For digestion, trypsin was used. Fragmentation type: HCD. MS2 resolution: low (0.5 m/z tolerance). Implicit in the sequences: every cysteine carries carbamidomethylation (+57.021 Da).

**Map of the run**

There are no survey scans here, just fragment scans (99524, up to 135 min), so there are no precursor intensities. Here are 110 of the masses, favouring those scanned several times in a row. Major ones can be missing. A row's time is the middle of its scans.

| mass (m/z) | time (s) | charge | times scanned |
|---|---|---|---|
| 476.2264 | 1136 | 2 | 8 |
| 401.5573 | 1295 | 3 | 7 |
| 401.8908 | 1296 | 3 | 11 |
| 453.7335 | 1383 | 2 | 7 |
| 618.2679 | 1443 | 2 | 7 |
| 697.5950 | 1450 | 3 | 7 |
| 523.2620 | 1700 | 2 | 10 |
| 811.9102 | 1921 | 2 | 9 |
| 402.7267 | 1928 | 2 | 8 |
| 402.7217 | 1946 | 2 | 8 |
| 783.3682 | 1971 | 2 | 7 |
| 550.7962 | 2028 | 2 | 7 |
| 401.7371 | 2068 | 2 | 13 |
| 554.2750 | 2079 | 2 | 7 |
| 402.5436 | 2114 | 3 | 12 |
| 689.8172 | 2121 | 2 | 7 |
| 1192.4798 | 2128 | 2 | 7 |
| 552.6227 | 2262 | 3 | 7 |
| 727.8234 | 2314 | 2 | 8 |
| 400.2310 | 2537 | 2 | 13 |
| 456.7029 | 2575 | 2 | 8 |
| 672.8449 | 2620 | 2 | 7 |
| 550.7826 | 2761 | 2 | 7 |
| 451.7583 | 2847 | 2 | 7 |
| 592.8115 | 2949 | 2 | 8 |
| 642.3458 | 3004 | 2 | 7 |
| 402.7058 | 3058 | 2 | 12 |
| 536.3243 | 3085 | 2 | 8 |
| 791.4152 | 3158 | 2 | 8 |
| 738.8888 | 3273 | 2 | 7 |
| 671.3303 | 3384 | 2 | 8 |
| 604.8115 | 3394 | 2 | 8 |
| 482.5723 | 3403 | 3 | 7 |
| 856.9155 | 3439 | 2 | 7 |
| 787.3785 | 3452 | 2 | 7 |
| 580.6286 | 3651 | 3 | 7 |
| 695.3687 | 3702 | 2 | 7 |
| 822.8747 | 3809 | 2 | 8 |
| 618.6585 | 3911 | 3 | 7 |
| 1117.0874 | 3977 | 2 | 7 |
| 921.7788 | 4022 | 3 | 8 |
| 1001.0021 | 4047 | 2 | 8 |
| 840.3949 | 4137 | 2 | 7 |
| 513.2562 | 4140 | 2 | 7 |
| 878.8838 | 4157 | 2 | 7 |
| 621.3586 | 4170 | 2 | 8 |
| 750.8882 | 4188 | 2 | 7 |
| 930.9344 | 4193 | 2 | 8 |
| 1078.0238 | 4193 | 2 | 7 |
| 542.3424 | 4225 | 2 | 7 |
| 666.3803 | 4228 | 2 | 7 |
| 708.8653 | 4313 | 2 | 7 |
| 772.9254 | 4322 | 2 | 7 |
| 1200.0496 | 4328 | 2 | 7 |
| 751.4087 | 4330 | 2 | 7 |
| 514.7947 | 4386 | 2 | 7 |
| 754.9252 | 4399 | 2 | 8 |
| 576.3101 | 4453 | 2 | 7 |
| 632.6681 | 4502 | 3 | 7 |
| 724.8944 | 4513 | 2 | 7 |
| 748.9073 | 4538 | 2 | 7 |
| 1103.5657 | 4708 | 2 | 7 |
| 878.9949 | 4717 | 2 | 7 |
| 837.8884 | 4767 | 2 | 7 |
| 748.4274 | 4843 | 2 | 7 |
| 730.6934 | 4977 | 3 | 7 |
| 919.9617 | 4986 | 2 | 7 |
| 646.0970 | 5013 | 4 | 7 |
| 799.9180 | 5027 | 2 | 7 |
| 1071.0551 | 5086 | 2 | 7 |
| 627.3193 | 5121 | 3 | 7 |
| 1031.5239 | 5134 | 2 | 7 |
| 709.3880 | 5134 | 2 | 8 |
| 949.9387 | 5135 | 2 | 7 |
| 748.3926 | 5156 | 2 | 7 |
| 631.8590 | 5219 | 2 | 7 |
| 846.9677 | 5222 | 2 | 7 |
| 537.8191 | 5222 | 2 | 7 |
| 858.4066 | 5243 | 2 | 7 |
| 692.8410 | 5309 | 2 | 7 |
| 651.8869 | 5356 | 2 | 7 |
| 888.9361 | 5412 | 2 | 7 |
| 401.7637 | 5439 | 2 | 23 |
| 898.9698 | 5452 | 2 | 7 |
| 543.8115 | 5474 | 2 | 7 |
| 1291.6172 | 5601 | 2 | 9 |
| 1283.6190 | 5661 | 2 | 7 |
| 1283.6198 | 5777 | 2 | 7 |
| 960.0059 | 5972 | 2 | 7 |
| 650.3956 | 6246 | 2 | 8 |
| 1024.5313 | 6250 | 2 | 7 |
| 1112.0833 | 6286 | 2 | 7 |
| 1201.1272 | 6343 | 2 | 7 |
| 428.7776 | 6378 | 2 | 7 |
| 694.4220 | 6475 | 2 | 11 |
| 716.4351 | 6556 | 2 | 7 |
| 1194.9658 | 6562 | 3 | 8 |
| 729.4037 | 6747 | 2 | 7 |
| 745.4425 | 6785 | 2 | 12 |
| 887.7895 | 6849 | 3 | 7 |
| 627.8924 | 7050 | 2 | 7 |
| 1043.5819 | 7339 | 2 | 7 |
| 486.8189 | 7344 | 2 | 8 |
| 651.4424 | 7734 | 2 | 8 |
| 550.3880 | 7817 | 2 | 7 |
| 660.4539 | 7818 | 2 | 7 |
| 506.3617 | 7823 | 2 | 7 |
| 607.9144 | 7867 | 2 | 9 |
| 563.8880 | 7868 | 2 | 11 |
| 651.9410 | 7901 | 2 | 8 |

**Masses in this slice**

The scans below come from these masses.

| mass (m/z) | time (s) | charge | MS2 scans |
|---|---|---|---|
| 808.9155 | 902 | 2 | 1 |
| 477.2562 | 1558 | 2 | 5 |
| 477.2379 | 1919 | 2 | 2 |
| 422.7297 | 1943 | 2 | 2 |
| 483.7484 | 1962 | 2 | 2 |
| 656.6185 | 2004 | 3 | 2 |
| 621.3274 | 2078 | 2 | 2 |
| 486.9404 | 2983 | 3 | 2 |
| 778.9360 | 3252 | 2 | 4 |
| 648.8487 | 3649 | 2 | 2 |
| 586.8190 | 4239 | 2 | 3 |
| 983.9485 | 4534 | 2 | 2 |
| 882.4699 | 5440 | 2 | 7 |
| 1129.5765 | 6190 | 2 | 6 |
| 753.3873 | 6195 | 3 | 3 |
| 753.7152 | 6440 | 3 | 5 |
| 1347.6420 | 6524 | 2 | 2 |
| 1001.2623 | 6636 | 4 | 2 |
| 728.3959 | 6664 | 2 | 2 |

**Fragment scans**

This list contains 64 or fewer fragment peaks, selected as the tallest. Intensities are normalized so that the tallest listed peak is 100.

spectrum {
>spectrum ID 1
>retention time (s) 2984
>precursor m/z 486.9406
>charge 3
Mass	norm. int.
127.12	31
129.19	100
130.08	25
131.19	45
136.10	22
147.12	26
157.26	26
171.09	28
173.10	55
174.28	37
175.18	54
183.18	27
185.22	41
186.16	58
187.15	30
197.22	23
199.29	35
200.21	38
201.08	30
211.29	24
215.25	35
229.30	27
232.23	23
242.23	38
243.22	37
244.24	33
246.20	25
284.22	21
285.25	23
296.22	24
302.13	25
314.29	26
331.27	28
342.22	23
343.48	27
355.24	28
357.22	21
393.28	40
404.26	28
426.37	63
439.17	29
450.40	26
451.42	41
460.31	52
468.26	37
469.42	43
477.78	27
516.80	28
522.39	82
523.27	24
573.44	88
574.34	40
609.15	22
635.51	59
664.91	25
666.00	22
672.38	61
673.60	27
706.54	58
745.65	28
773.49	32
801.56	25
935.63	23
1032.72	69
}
Putative IDs:
#1 LQGKPTQAIEAFR - confident, 99%
Fragment ions: y1+ +R 175.18; y3+ +AF 393.28; y3++ 197.22; y4+ +E 522.39; y5+ +I 635.51; y6+ +A 706.54; y8+ +TQ 935.63; y8++ 468.26; y9+ +P 1032.72; y9++ 516.80; b2+ +LQ 242.23; b9++ 469.42; y1-H2O+ 157.26; y4+ isotope 523.27

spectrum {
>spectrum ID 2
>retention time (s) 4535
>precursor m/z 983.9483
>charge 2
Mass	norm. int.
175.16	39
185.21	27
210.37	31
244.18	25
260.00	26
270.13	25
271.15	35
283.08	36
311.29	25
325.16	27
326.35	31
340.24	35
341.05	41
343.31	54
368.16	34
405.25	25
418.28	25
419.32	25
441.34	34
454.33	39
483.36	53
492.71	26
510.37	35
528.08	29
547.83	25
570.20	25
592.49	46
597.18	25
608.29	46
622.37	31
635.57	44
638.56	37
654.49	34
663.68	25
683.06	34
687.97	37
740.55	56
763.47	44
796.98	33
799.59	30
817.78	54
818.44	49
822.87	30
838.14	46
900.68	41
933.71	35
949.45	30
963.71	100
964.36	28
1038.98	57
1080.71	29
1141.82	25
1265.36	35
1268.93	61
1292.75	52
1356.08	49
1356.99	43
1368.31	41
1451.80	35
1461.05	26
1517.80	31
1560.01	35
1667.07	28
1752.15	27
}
Putative IDs:
#1 FYGDQSGFTPEVQEAYK with an M+1 precursor - confident, 99%
Fragment ions: y4+ 510.37; y5+ +Q 638.56; y8+ +PEV 963.71; y11+ +GFT 1268.93; b2+ +FY 311.29; b4+ +GD 483.36; a3+ 340.24

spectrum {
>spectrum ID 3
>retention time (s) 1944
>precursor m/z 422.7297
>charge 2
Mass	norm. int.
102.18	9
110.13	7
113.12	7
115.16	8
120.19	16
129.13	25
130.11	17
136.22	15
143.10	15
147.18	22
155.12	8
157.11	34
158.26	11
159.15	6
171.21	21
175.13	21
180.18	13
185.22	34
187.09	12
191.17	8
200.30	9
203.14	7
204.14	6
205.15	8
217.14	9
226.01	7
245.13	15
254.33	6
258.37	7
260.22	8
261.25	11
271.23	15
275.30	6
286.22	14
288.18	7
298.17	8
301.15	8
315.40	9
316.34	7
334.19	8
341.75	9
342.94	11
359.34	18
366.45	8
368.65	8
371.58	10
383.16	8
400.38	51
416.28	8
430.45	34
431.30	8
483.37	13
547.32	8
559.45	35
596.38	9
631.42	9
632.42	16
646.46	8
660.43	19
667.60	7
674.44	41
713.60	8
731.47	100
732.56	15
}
Putative IDs:
#1 LGDEAALR - confident, 99%
Fragment ions: y1+ +R 175.13; y2+ +L 288.18; y3+ +A 359.34; y4+ +A 430.45; y5+ +E 559.45; y6+ +D 674.44; y7+ +G 731.47; y7++ 366.45; b2+ +LG 171.21; b3+ +D 286.22; y1-H2O+ 157.11; a3+ 258.37; y2-NH3+ or y5-H2O++ 271.23; y4+ isotope 431.30; y7+ isotope 732.56

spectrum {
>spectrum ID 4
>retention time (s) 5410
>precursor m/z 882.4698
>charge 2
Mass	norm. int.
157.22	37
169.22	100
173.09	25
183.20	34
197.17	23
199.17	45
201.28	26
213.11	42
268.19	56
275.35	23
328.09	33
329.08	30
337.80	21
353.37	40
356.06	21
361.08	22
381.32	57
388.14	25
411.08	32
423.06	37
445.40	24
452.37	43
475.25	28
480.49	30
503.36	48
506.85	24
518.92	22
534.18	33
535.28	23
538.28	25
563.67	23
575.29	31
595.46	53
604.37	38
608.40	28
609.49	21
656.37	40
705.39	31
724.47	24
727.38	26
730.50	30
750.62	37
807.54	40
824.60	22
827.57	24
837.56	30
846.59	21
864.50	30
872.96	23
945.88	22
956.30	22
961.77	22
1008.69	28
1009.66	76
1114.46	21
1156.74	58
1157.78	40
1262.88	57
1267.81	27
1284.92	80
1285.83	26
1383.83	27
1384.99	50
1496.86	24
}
Putative IDs:
#1 APVIVQFSN[Deamidated]GGASFIAGK - confident, 99%
Fragment ions: y3+ +AGK 275.35; y4+ +I 388.14; y8+ 750.62; y9+ +G 807.54; y11+ +SN[Deamidated] 1009.66; y12+ +F 1156.74; y13+ +Q 1284.92; y14+ +V 1383.83; y15+ +I 1496.86; b2+ +AP 169.22; b3+ +V 268.19; b4+ +I 381.32; b5+ +V 480.49; b6+ +Q 608.40; y13-NH3+ 1267.81; b8-H2O+ 824.60; a4+ 353.37; y12+ isotope 1157.78; y13+ isotope 1285.83

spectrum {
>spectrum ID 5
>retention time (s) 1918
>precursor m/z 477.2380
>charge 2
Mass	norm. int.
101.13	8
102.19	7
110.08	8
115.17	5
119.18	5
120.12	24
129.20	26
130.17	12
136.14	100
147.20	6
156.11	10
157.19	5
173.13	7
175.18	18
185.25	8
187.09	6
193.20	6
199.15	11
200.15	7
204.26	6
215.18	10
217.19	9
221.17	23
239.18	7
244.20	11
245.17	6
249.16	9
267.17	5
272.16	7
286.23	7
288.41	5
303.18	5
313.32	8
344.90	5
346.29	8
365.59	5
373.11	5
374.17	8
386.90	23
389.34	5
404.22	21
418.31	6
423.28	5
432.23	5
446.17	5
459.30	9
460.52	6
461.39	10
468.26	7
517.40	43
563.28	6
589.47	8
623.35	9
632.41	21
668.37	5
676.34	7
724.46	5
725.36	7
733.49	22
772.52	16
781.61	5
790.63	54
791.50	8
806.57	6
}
Putative IDs:
#1 YGTDLTQR - confident, 99%
Fragment ions: y1+ +R 175.18; y2+ +Q 303.18; y3+ +T 404.22; y4+ +L 517.40; y5+ +D 632.41; y6+ +T 733.49; y7+ +G 790.63; b2+ +YG 221.17; y2-NH3+ 286.23; y7-H2O+ 772.52; y7-H2O++ 386.90; a2+ 193.20; a6+ 623.35; prec-H2O++ 468.26; y7+ isotope 791.50

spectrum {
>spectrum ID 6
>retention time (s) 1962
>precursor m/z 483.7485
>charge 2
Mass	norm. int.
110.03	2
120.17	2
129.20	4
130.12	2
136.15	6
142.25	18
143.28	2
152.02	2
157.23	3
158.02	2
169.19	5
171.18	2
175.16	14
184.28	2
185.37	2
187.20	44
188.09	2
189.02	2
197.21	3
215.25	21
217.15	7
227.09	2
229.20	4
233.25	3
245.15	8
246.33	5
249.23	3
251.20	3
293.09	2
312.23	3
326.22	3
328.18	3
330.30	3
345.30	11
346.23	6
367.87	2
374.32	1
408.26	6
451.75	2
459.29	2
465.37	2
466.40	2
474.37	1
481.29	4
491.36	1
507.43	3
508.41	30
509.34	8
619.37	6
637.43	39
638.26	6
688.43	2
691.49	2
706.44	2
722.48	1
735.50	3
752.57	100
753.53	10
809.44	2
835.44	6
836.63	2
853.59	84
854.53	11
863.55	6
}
Putative IDs:
#1 ITDEYVAR - confident, 99%
Fragment ions: y1+ +R 175.16; y3+ +VA 345.30; y4+ +Y 508.41; y5+ +E 637.43; y6+ +D 752.57; y7+ +T 853.59; b2+ +IT 215.25; b3+ +D 330.30; b4+ +E 459.29; y1-H2O+ 157.23; y2-NH3+ 229.20; y5-H2O+ 619.37; y6-NH3+ 735.50; y7-H2O+ 835.44; b2-H2O+ 197.21; b3-H2O+ 312.23; a2+ 187.20; imm. Y 136.15; y4+ isotope 509.34; y5+ isotope 638.26; y6+ isotope 753.53; y7-H2O+ isotope 836.63; y7+ isotope 854.53

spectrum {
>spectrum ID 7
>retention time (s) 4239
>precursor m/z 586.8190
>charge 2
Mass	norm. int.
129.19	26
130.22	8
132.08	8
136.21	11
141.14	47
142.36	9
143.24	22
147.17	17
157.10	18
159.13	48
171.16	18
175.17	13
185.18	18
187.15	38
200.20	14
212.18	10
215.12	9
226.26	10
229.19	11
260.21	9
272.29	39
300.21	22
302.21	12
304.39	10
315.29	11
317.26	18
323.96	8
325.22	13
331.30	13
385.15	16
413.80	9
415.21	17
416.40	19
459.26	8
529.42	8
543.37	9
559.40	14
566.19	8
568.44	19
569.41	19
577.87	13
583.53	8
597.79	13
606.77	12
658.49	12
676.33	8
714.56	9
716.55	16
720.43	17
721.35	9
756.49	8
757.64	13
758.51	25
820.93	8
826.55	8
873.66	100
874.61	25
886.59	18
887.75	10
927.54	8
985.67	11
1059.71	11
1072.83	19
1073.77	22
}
Putative IDs:
#1 LWDAQVEALK - confident, 99%
Fragment ions: y1+ +K 147.17; y2+ +L 260.21; y3+ +A 331.30; y5+ +VE 559.40; y7+ +AQ 758.51; y8+ +D 873.66; y9+ +W 1059.71; b2+ +LW 300.21; b3+ +D 415.21; y1-H2O+ 129.19; a2+ 272.29; prec-H2O++ 577.87; imm. W 159.13; y8+ isotope 874.61

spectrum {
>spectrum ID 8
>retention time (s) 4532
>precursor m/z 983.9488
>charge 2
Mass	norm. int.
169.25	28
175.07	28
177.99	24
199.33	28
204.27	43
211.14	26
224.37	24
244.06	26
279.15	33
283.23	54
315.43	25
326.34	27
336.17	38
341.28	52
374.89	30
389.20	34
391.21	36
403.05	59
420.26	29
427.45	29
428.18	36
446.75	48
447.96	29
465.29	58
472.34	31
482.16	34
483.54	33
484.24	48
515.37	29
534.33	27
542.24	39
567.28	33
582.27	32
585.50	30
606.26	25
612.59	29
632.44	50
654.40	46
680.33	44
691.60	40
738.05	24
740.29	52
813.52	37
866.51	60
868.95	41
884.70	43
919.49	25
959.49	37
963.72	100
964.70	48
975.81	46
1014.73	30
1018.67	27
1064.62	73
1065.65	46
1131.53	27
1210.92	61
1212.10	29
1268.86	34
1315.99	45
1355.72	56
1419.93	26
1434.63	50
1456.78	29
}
Putative IDs:
#1 FYGDQSGFTPEVQEAYK with an M+1 precursor - confident, 99%
Fragment ions: y7+ 866.51; y8+ +P 963.72; y9+ +T 1064.62; y10++ +F 606.26; y11+ +G 1268.86; y12+ +S 1355.72; b13+ 1456.78; b4-H2O+ 465.29; b6-H2O+ 680.33; a2+ 283.23; y8+ isotope 964.70; y9+ isotope 1065.65

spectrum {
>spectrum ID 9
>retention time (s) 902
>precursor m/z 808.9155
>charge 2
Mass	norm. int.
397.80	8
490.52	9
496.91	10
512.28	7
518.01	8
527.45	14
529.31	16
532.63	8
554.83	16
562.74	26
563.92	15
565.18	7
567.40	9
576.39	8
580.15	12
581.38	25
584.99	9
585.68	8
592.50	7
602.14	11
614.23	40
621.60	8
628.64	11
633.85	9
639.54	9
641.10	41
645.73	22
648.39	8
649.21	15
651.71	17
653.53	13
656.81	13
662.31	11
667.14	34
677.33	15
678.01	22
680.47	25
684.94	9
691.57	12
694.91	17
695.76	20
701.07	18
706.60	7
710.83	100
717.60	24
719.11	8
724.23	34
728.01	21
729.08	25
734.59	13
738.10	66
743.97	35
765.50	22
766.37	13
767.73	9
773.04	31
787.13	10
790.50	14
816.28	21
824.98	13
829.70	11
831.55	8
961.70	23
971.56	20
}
Putative IDs: not identified

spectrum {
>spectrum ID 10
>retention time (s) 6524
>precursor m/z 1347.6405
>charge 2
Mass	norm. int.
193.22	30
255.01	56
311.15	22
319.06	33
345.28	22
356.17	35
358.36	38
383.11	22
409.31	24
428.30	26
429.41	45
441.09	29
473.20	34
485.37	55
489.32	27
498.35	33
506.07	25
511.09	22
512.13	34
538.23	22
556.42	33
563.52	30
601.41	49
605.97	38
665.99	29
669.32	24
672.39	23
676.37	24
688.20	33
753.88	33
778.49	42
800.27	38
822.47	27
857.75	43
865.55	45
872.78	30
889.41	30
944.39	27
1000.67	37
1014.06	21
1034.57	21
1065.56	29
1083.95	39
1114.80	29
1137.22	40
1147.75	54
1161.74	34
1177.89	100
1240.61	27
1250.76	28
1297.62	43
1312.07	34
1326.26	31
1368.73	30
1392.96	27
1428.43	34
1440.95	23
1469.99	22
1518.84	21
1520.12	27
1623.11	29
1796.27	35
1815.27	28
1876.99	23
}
Putative IDs: no reliable match

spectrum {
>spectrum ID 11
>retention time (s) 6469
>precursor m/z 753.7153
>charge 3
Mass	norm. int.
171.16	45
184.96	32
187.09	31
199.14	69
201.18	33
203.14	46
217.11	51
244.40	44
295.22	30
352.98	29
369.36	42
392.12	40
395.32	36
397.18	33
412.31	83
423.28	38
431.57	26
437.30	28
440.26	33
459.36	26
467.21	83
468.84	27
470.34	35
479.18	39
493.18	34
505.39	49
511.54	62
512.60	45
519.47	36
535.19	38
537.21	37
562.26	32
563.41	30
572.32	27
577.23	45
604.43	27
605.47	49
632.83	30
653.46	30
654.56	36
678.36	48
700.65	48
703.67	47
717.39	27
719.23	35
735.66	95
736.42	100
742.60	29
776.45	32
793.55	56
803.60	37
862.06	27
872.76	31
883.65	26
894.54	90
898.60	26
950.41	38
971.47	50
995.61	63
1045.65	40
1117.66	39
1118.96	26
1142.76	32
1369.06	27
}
Putative IDs:
#1 VVIFGGGN[Deamidated]GAPFFTTDTTSTLR - leaning, 80%
Fragment ions: y5+ 577.23; y6+ +T 678.36; y7+ +D 793.55; y8+ +T 894.54; y9+ +T 995.61; y10+ +F 1142.76; y17++ 872.76; b2+ +VV 199.14; b4+ +IF 459.36; b10++ 437.30; b12+ +PF 1117.66; b13++ +F 632.83; b18-H2O++ 883.65; a2+ 171.16; a8+ 717.39

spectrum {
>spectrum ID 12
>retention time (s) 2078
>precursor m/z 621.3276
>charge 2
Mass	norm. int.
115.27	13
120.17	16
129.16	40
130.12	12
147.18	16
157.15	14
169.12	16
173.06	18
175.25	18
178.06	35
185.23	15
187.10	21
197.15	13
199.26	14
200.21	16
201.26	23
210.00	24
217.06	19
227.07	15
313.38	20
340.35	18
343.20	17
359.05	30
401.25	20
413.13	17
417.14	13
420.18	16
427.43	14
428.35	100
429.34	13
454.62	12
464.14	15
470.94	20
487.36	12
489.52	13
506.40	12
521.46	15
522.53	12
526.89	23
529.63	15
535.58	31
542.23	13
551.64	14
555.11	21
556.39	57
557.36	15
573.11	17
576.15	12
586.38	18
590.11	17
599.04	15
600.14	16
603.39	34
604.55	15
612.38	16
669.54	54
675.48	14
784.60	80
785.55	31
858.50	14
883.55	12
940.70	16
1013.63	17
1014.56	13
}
Putative IDs:
#1 GDEGVDLKPGVR - confident, 99%
Fragment ions: y1+ +R 175.25; y4+ +PGV 428.35; y5+ +K 556.39; y6+ +L 669.54; y7+ +D 784.60; y8+ +V 883.55; y9+ +G 940.70; y9++ 470.94; y10++ +E 535.58; b2+ +GD 173.06; b4+ +EG 359.05; b6+ +VD 573.11; y1-H2O+ 157.15; prec-H2O++ 612.38; y4+ isotope 429.34; y5+ isotope 557.36; y7+ isotope 785.55

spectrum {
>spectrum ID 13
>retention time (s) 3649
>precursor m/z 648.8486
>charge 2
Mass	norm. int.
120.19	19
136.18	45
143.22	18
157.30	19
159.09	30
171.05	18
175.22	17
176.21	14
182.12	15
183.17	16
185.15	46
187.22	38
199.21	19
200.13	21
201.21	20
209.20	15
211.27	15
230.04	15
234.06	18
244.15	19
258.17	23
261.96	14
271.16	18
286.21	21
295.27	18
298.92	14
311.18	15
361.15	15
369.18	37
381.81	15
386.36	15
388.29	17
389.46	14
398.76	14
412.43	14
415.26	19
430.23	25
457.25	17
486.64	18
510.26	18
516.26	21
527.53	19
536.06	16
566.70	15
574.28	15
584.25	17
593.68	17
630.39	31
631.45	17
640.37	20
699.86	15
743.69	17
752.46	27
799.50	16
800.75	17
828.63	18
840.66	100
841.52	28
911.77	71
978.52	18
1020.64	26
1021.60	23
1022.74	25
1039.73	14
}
Putative IDs:
#1 DAAQAPLAAEALR - confident, 99%
Fragment ions: y1+ +R 175.22; y6+ 630.39; y7+ +L 743.69; y8+ +P 840.66; y9+ +A 911.77; y10+ +Q 1039.73; b2+ +DA 187.22; b3+ +A 258.17; b4+ +Q 386.36; b5+ +A 457.25; y1-H2O+ 157.30; y10-NH3+ 1022.74; b4-NH3+ 369.18; a2+ 159.09; y6+ isotope 631.45; y8+ isotope 841.52

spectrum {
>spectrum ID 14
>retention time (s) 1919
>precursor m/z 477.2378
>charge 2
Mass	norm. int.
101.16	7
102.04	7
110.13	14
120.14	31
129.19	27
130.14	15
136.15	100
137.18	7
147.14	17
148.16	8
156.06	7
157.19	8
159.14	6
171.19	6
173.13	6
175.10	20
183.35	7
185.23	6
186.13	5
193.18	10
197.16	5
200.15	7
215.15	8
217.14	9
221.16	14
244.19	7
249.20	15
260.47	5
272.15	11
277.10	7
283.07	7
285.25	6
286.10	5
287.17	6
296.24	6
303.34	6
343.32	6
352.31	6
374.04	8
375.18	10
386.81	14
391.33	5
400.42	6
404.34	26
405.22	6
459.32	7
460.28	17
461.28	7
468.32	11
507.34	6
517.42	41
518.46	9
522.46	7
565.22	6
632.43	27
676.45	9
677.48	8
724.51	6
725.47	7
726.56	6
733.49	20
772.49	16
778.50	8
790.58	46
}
Same precursor as scan 5 and at about the same time. Recurring here: that scan's b2+, y1+, y2+, y3+, y4+, y5+, y6+ and y7+.
Putative IDs:
#1 YGTDLTQR - confident, 99%
Fragment ions: y1+ +R 175.10; y2+ +Q 303.34; y3+ +T 404.34; y4+ +L 517.42; y5+ +D 632.43; y6+ +T 733.49; y7+ +G 790.58; b2+ +YG 221.16; y1-H2O+ 157.19; y2-H2O+ 285.25; y7-H2O+ 772.49; y7-H2O++ 386.81; a2+ 193.18; prec-H2O++ 468.32; y3+ isotope 405.22; y4+ isotope 518.46

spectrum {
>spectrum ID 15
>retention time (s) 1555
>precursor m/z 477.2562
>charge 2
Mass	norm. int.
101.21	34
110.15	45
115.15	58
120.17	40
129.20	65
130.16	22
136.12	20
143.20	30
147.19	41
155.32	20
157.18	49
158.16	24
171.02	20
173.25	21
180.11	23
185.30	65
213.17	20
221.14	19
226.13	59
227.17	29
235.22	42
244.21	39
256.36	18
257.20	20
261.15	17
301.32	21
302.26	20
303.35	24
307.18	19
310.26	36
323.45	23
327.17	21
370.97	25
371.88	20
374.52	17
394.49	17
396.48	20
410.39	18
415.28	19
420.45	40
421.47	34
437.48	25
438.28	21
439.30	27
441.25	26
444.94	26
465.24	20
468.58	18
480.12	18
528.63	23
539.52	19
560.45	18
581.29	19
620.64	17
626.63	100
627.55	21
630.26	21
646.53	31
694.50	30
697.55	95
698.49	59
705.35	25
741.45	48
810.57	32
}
Putative IDs:
#1 AALASTQYK with an M+1 precursor - fairly confident, 90%
Fragment ions: y1+ +K 147.19; y2+ +Y 310.26; y4+ +TQ 539.52; y6+ +AS 697.55; y7+ +L 810.57; b2+ +AA 143.20; b3+ +L 256.36; y1-H2O+ 129.20; a2+ 115.15; imm. Y 136.12

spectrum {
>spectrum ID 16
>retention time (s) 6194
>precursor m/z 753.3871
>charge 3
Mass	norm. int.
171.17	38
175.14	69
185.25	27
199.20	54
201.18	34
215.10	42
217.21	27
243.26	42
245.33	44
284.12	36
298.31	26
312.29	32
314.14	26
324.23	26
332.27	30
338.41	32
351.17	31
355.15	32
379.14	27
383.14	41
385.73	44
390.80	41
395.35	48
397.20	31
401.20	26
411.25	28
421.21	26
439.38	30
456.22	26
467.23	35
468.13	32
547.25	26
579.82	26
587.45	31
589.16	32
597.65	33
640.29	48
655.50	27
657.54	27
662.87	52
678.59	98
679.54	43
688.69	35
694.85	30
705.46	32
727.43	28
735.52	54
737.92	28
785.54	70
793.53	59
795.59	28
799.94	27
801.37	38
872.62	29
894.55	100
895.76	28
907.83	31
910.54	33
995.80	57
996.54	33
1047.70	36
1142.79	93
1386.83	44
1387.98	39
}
Putative IDs:
#1 VVIFGGGNGAPFFTTDTTSTLR - fairly confident, 90%
Fragment ions: y1+ +R 175.14; y6+ 678.59; y7+ +D 793.53; y8+ +T 894.55; y9+ +T 995.80; y10+ +F 1142.79; y12+ +PF 1386.83; b2+ +VV 199.20; b3+ +I 312.29; b9+ 801.37; b10+ +A 872.62; b8-NH3+ 727.43; a2+ 171.17; y6+ isotope 679.54; y12+ isotope 1387.98

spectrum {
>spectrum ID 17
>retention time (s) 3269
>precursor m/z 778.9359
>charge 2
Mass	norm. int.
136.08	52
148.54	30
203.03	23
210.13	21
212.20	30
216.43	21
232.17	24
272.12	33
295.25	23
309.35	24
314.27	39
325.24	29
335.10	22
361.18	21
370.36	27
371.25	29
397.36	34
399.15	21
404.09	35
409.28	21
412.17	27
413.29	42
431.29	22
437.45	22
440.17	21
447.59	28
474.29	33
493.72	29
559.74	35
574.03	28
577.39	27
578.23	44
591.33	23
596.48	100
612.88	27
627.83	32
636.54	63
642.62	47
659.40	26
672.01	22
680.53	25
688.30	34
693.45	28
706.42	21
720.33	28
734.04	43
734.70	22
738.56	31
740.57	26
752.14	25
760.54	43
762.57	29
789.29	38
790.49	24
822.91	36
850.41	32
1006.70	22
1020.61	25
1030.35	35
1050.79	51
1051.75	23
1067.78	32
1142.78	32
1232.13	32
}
Putative IDs:
#1 AGNATISTTPIVVNAK - fairly confident, 90%
Fragment ions: y4+ 431.29; y7+ +PIV 740.57; y11+ 1142.78; y4-H2O+ 413.29; b4+ or y3-H2O+ 314.27

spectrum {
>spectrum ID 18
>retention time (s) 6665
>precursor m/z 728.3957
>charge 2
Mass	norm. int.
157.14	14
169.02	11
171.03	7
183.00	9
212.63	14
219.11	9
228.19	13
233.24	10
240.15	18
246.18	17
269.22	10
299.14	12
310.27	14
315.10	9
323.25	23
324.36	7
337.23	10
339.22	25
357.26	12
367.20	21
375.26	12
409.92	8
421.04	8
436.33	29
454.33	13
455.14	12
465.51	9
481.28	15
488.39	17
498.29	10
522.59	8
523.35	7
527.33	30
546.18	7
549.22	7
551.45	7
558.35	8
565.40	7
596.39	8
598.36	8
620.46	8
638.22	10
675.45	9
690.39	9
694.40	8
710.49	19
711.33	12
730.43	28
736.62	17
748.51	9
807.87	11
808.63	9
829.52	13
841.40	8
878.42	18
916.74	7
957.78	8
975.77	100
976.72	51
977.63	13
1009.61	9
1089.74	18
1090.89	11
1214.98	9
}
Putative IDs:
#1 [Gln->pyro-Glu]-QAALNPAATLFEVK - confident, 99%
Fragment ions: y2+ +VK 246.18; y3+ +E 375.26; y6+ +TLF 736.62; y8+ +AA 878.42; y9+ +P 975.77; y9++ 488.39; y10+ +N 1089.74; b2+ +[Gln->pyro-Glu]-QA 183.00; b4+ +AL 367.20; b5+ +N 481.28; y2-H2O+ 228.19; y3-H2O+ 357.26; b10-H2O+ 916.74; a4+ 339.22; y9+ isotope 976.72; y10+ isotope 1090.89

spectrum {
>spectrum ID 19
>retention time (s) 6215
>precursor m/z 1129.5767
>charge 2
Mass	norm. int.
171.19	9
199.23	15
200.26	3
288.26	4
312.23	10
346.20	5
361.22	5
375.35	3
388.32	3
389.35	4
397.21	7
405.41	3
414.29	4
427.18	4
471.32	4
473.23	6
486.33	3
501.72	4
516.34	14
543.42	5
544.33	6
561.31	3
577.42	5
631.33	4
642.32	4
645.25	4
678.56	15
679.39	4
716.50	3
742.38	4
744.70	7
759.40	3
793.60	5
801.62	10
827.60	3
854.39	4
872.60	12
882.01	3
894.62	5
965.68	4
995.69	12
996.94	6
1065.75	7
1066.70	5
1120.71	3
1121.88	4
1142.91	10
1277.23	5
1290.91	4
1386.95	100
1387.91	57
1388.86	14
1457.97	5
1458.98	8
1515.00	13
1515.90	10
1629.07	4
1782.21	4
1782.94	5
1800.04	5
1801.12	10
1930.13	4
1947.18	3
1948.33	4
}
The same neutral mass as scan 16, at another charge and at about the same time. Shared peaks include scan 16's b9+, b10+, y6+, y7+, y8+, y9+, y10+ and y12+.
Putative IDs:
#1 VVIFGGGNGAPFFTTDTTSTLR - confident, 99%
Fragment ions: y2+ +LR 288.26; y3+ +T 389.35; y5+ +TS 577.42; y6+ +T 678.56; y7+ +D 793.60; y8+ +T 894.62; y9+ +T 995.69; y10+ +F 1142.91; y12+ +PF 1386.95; y13+ +A 1457.97; y14+ +G 1515.00; y15+ +N 1629.07; y18+ +GGG 1800.04; y19+ +F 1947.18; b2+ +VV 199.23; b3+ +I 312.23; b5+ +FG 516.34; b8+ +GGN 744.70; b9+ +G 801.62; b10+ +A 872.60; y18-H2O+ 1782.21; y19-NH3+ 1930.13; a2+ 171.19; a8+ 716.50; prec-H2O++ 1120.71; y6+ isotope 679.39; y12+ isotope 1387.91; y14+ isotope 1515.90; y19+ isotope 1948.33

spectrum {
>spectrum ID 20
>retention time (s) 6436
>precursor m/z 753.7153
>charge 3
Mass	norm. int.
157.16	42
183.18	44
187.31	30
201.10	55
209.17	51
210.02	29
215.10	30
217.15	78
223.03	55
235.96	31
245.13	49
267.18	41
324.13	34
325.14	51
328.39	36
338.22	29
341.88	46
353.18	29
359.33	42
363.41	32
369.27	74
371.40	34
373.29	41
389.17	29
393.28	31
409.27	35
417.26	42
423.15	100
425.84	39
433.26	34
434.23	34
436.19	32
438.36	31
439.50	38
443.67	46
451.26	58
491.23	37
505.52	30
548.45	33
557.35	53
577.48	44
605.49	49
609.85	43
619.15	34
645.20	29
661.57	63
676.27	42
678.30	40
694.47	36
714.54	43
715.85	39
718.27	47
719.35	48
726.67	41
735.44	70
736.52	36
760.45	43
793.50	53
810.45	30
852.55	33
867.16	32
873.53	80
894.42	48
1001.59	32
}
Relative to scan 16, the neutral mass is about 0.98 Da heavier. Shared peaks include scan 16's y6+, y7+ and y8+.
Putative IDs:
#1 VVIFGGGN[Deamidated]GAPFFTTDTTSTLR - leaning, 65%
Fragment ions: y3+ +TLR 389.17; y5+ +TS 577.48; y6+ +T 678.30; y7+ +D 793.50; y8+ +T 894.42; y11++ +FFT 645.20; b10+ 873.53

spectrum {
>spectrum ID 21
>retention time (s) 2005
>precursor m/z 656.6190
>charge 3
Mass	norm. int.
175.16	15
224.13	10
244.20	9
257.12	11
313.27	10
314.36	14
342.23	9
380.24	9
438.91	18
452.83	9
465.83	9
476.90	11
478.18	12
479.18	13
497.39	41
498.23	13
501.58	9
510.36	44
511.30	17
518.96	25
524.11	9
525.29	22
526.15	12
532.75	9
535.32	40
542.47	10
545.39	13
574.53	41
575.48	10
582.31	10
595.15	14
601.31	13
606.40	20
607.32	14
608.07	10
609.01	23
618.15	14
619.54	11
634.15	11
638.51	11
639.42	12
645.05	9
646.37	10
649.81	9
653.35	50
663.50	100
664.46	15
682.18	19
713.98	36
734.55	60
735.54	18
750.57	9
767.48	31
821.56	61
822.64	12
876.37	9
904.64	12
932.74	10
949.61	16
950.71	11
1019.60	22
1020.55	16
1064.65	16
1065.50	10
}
Putative IDs:
#1 CPFHQ[Ammonia-loss]GGHDQSAGAGTTTR - leaning, 65%
Fragment ions: y1+ +R 175.16; y5+ 535.32; y6+ +A 606.40; y7+ +G 663.50; y8+ +A 734.55; y9+ +S 821.56; y10+ +Q 949.61; y11+ +D 1064.65; y15++ 713.98; b4+ 542.47; b7+ +Q[Ammonia-loss]GG 767.48; b8++ +H 452.83; b9+ +D 1019.60; b9++ 510.36; b10++ +Q 574.53; b11++ +S 618.15; b13++ +AG 682.18; b11-H2O++ 609.01; b5+ or b12++ 653.35; y18++ or b8+ 904.64; y7+ isotope 664.46; y8+ isotope 735.54; y9+ isotope 822.64; y10+ isotope 950.71; b9+ isotope 1020.55; y11+ isotope 1065.50

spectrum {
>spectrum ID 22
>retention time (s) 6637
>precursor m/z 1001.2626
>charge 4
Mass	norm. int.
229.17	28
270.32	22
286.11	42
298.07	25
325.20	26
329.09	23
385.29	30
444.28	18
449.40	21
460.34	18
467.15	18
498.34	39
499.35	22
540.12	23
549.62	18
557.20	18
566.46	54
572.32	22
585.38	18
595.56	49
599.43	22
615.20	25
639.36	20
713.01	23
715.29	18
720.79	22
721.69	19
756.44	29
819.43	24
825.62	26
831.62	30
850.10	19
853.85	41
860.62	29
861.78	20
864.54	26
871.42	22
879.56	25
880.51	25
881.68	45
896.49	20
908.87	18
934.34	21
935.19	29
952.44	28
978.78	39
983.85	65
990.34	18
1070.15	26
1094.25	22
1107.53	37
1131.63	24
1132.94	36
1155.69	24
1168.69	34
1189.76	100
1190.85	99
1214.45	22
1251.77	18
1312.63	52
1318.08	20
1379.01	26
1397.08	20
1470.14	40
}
Putative IDs:
#1 VEGVIPLNQLGEEPVTLEQAQEM[Oxidation]YKPGDAIEAYVVR with an M+1 precursor - leaning, 70%
#2 VEGVIPLNQLGEEPVTLEQAQ[Deamidated]EM[Oxidation]YKPGDAIEAYVVR - doubtful, 10%
#3 VEGVIPLNQLGEEPVTLEQ[Deamidated]AQEM[Oxidation]YKPGDAIEAYVVR - doubtful, 5%
The 1 Da shift has two readings: isotope or deamidation.
Fragment ions (best match): y11+ 1189.76; y17++ 978.78; y19++ +EQ 1107.53; y21++ +TL 1214.45; y23++ +PV 1312.63; y26++ +GEE 1470.14; y31+++ 1168.69; b2+ +VE 229.17; b3+ +G 286.11; b4+ +V 385.29; b5+ +I 498.34; y7-H2O+ 831.62; b6+ or y11++ 595.56

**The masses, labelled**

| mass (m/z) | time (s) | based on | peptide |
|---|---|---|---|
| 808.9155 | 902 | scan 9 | unlabelled |
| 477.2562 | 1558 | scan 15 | AALASTQYK with an M+1 precursor |
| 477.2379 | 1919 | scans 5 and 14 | YGTDLTQR |
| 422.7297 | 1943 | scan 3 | LGDEAALR |
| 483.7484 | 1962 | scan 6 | ITDEYVAR |
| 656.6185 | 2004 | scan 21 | CPFHQ[Ammonia-loss]GGHDQSAGAGTTTR (uncertain) |
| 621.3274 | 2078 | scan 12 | GDEGVDLKPGVR |
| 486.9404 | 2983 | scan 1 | LQGKPTQAIEAFR |
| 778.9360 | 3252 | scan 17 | AGNATISTTPIVVNAK |
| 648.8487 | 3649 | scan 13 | DAAQAPLAAEALR |
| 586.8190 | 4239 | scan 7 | LWDAQVEALK |
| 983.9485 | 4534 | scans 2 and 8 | FYGDQSGFTPEVQEAYK with an M+1 precursor |
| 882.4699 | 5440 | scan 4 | APVIVQFSN[Deamidated]GGASFIAGK |
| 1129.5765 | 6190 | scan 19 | VVIFGGGNGAPFFTTDTTSTLR |
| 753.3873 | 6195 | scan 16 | VVIFGGGNGAPFFTTDTTSTLR |
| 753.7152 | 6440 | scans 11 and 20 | VVIFGGGN[Deamidated]GAPFFTTDTTSTLR (uncertain) |
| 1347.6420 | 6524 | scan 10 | unlabelled |
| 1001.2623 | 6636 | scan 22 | VEGVIPLNQLGEEPVTLEQAQEM[Oxidation]YKPGDAIEAYVVR with an M+1 precursor (uncertain) |
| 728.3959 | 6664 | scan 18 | [Gln->pyro-Glu]-QAALNPAATLFEVK |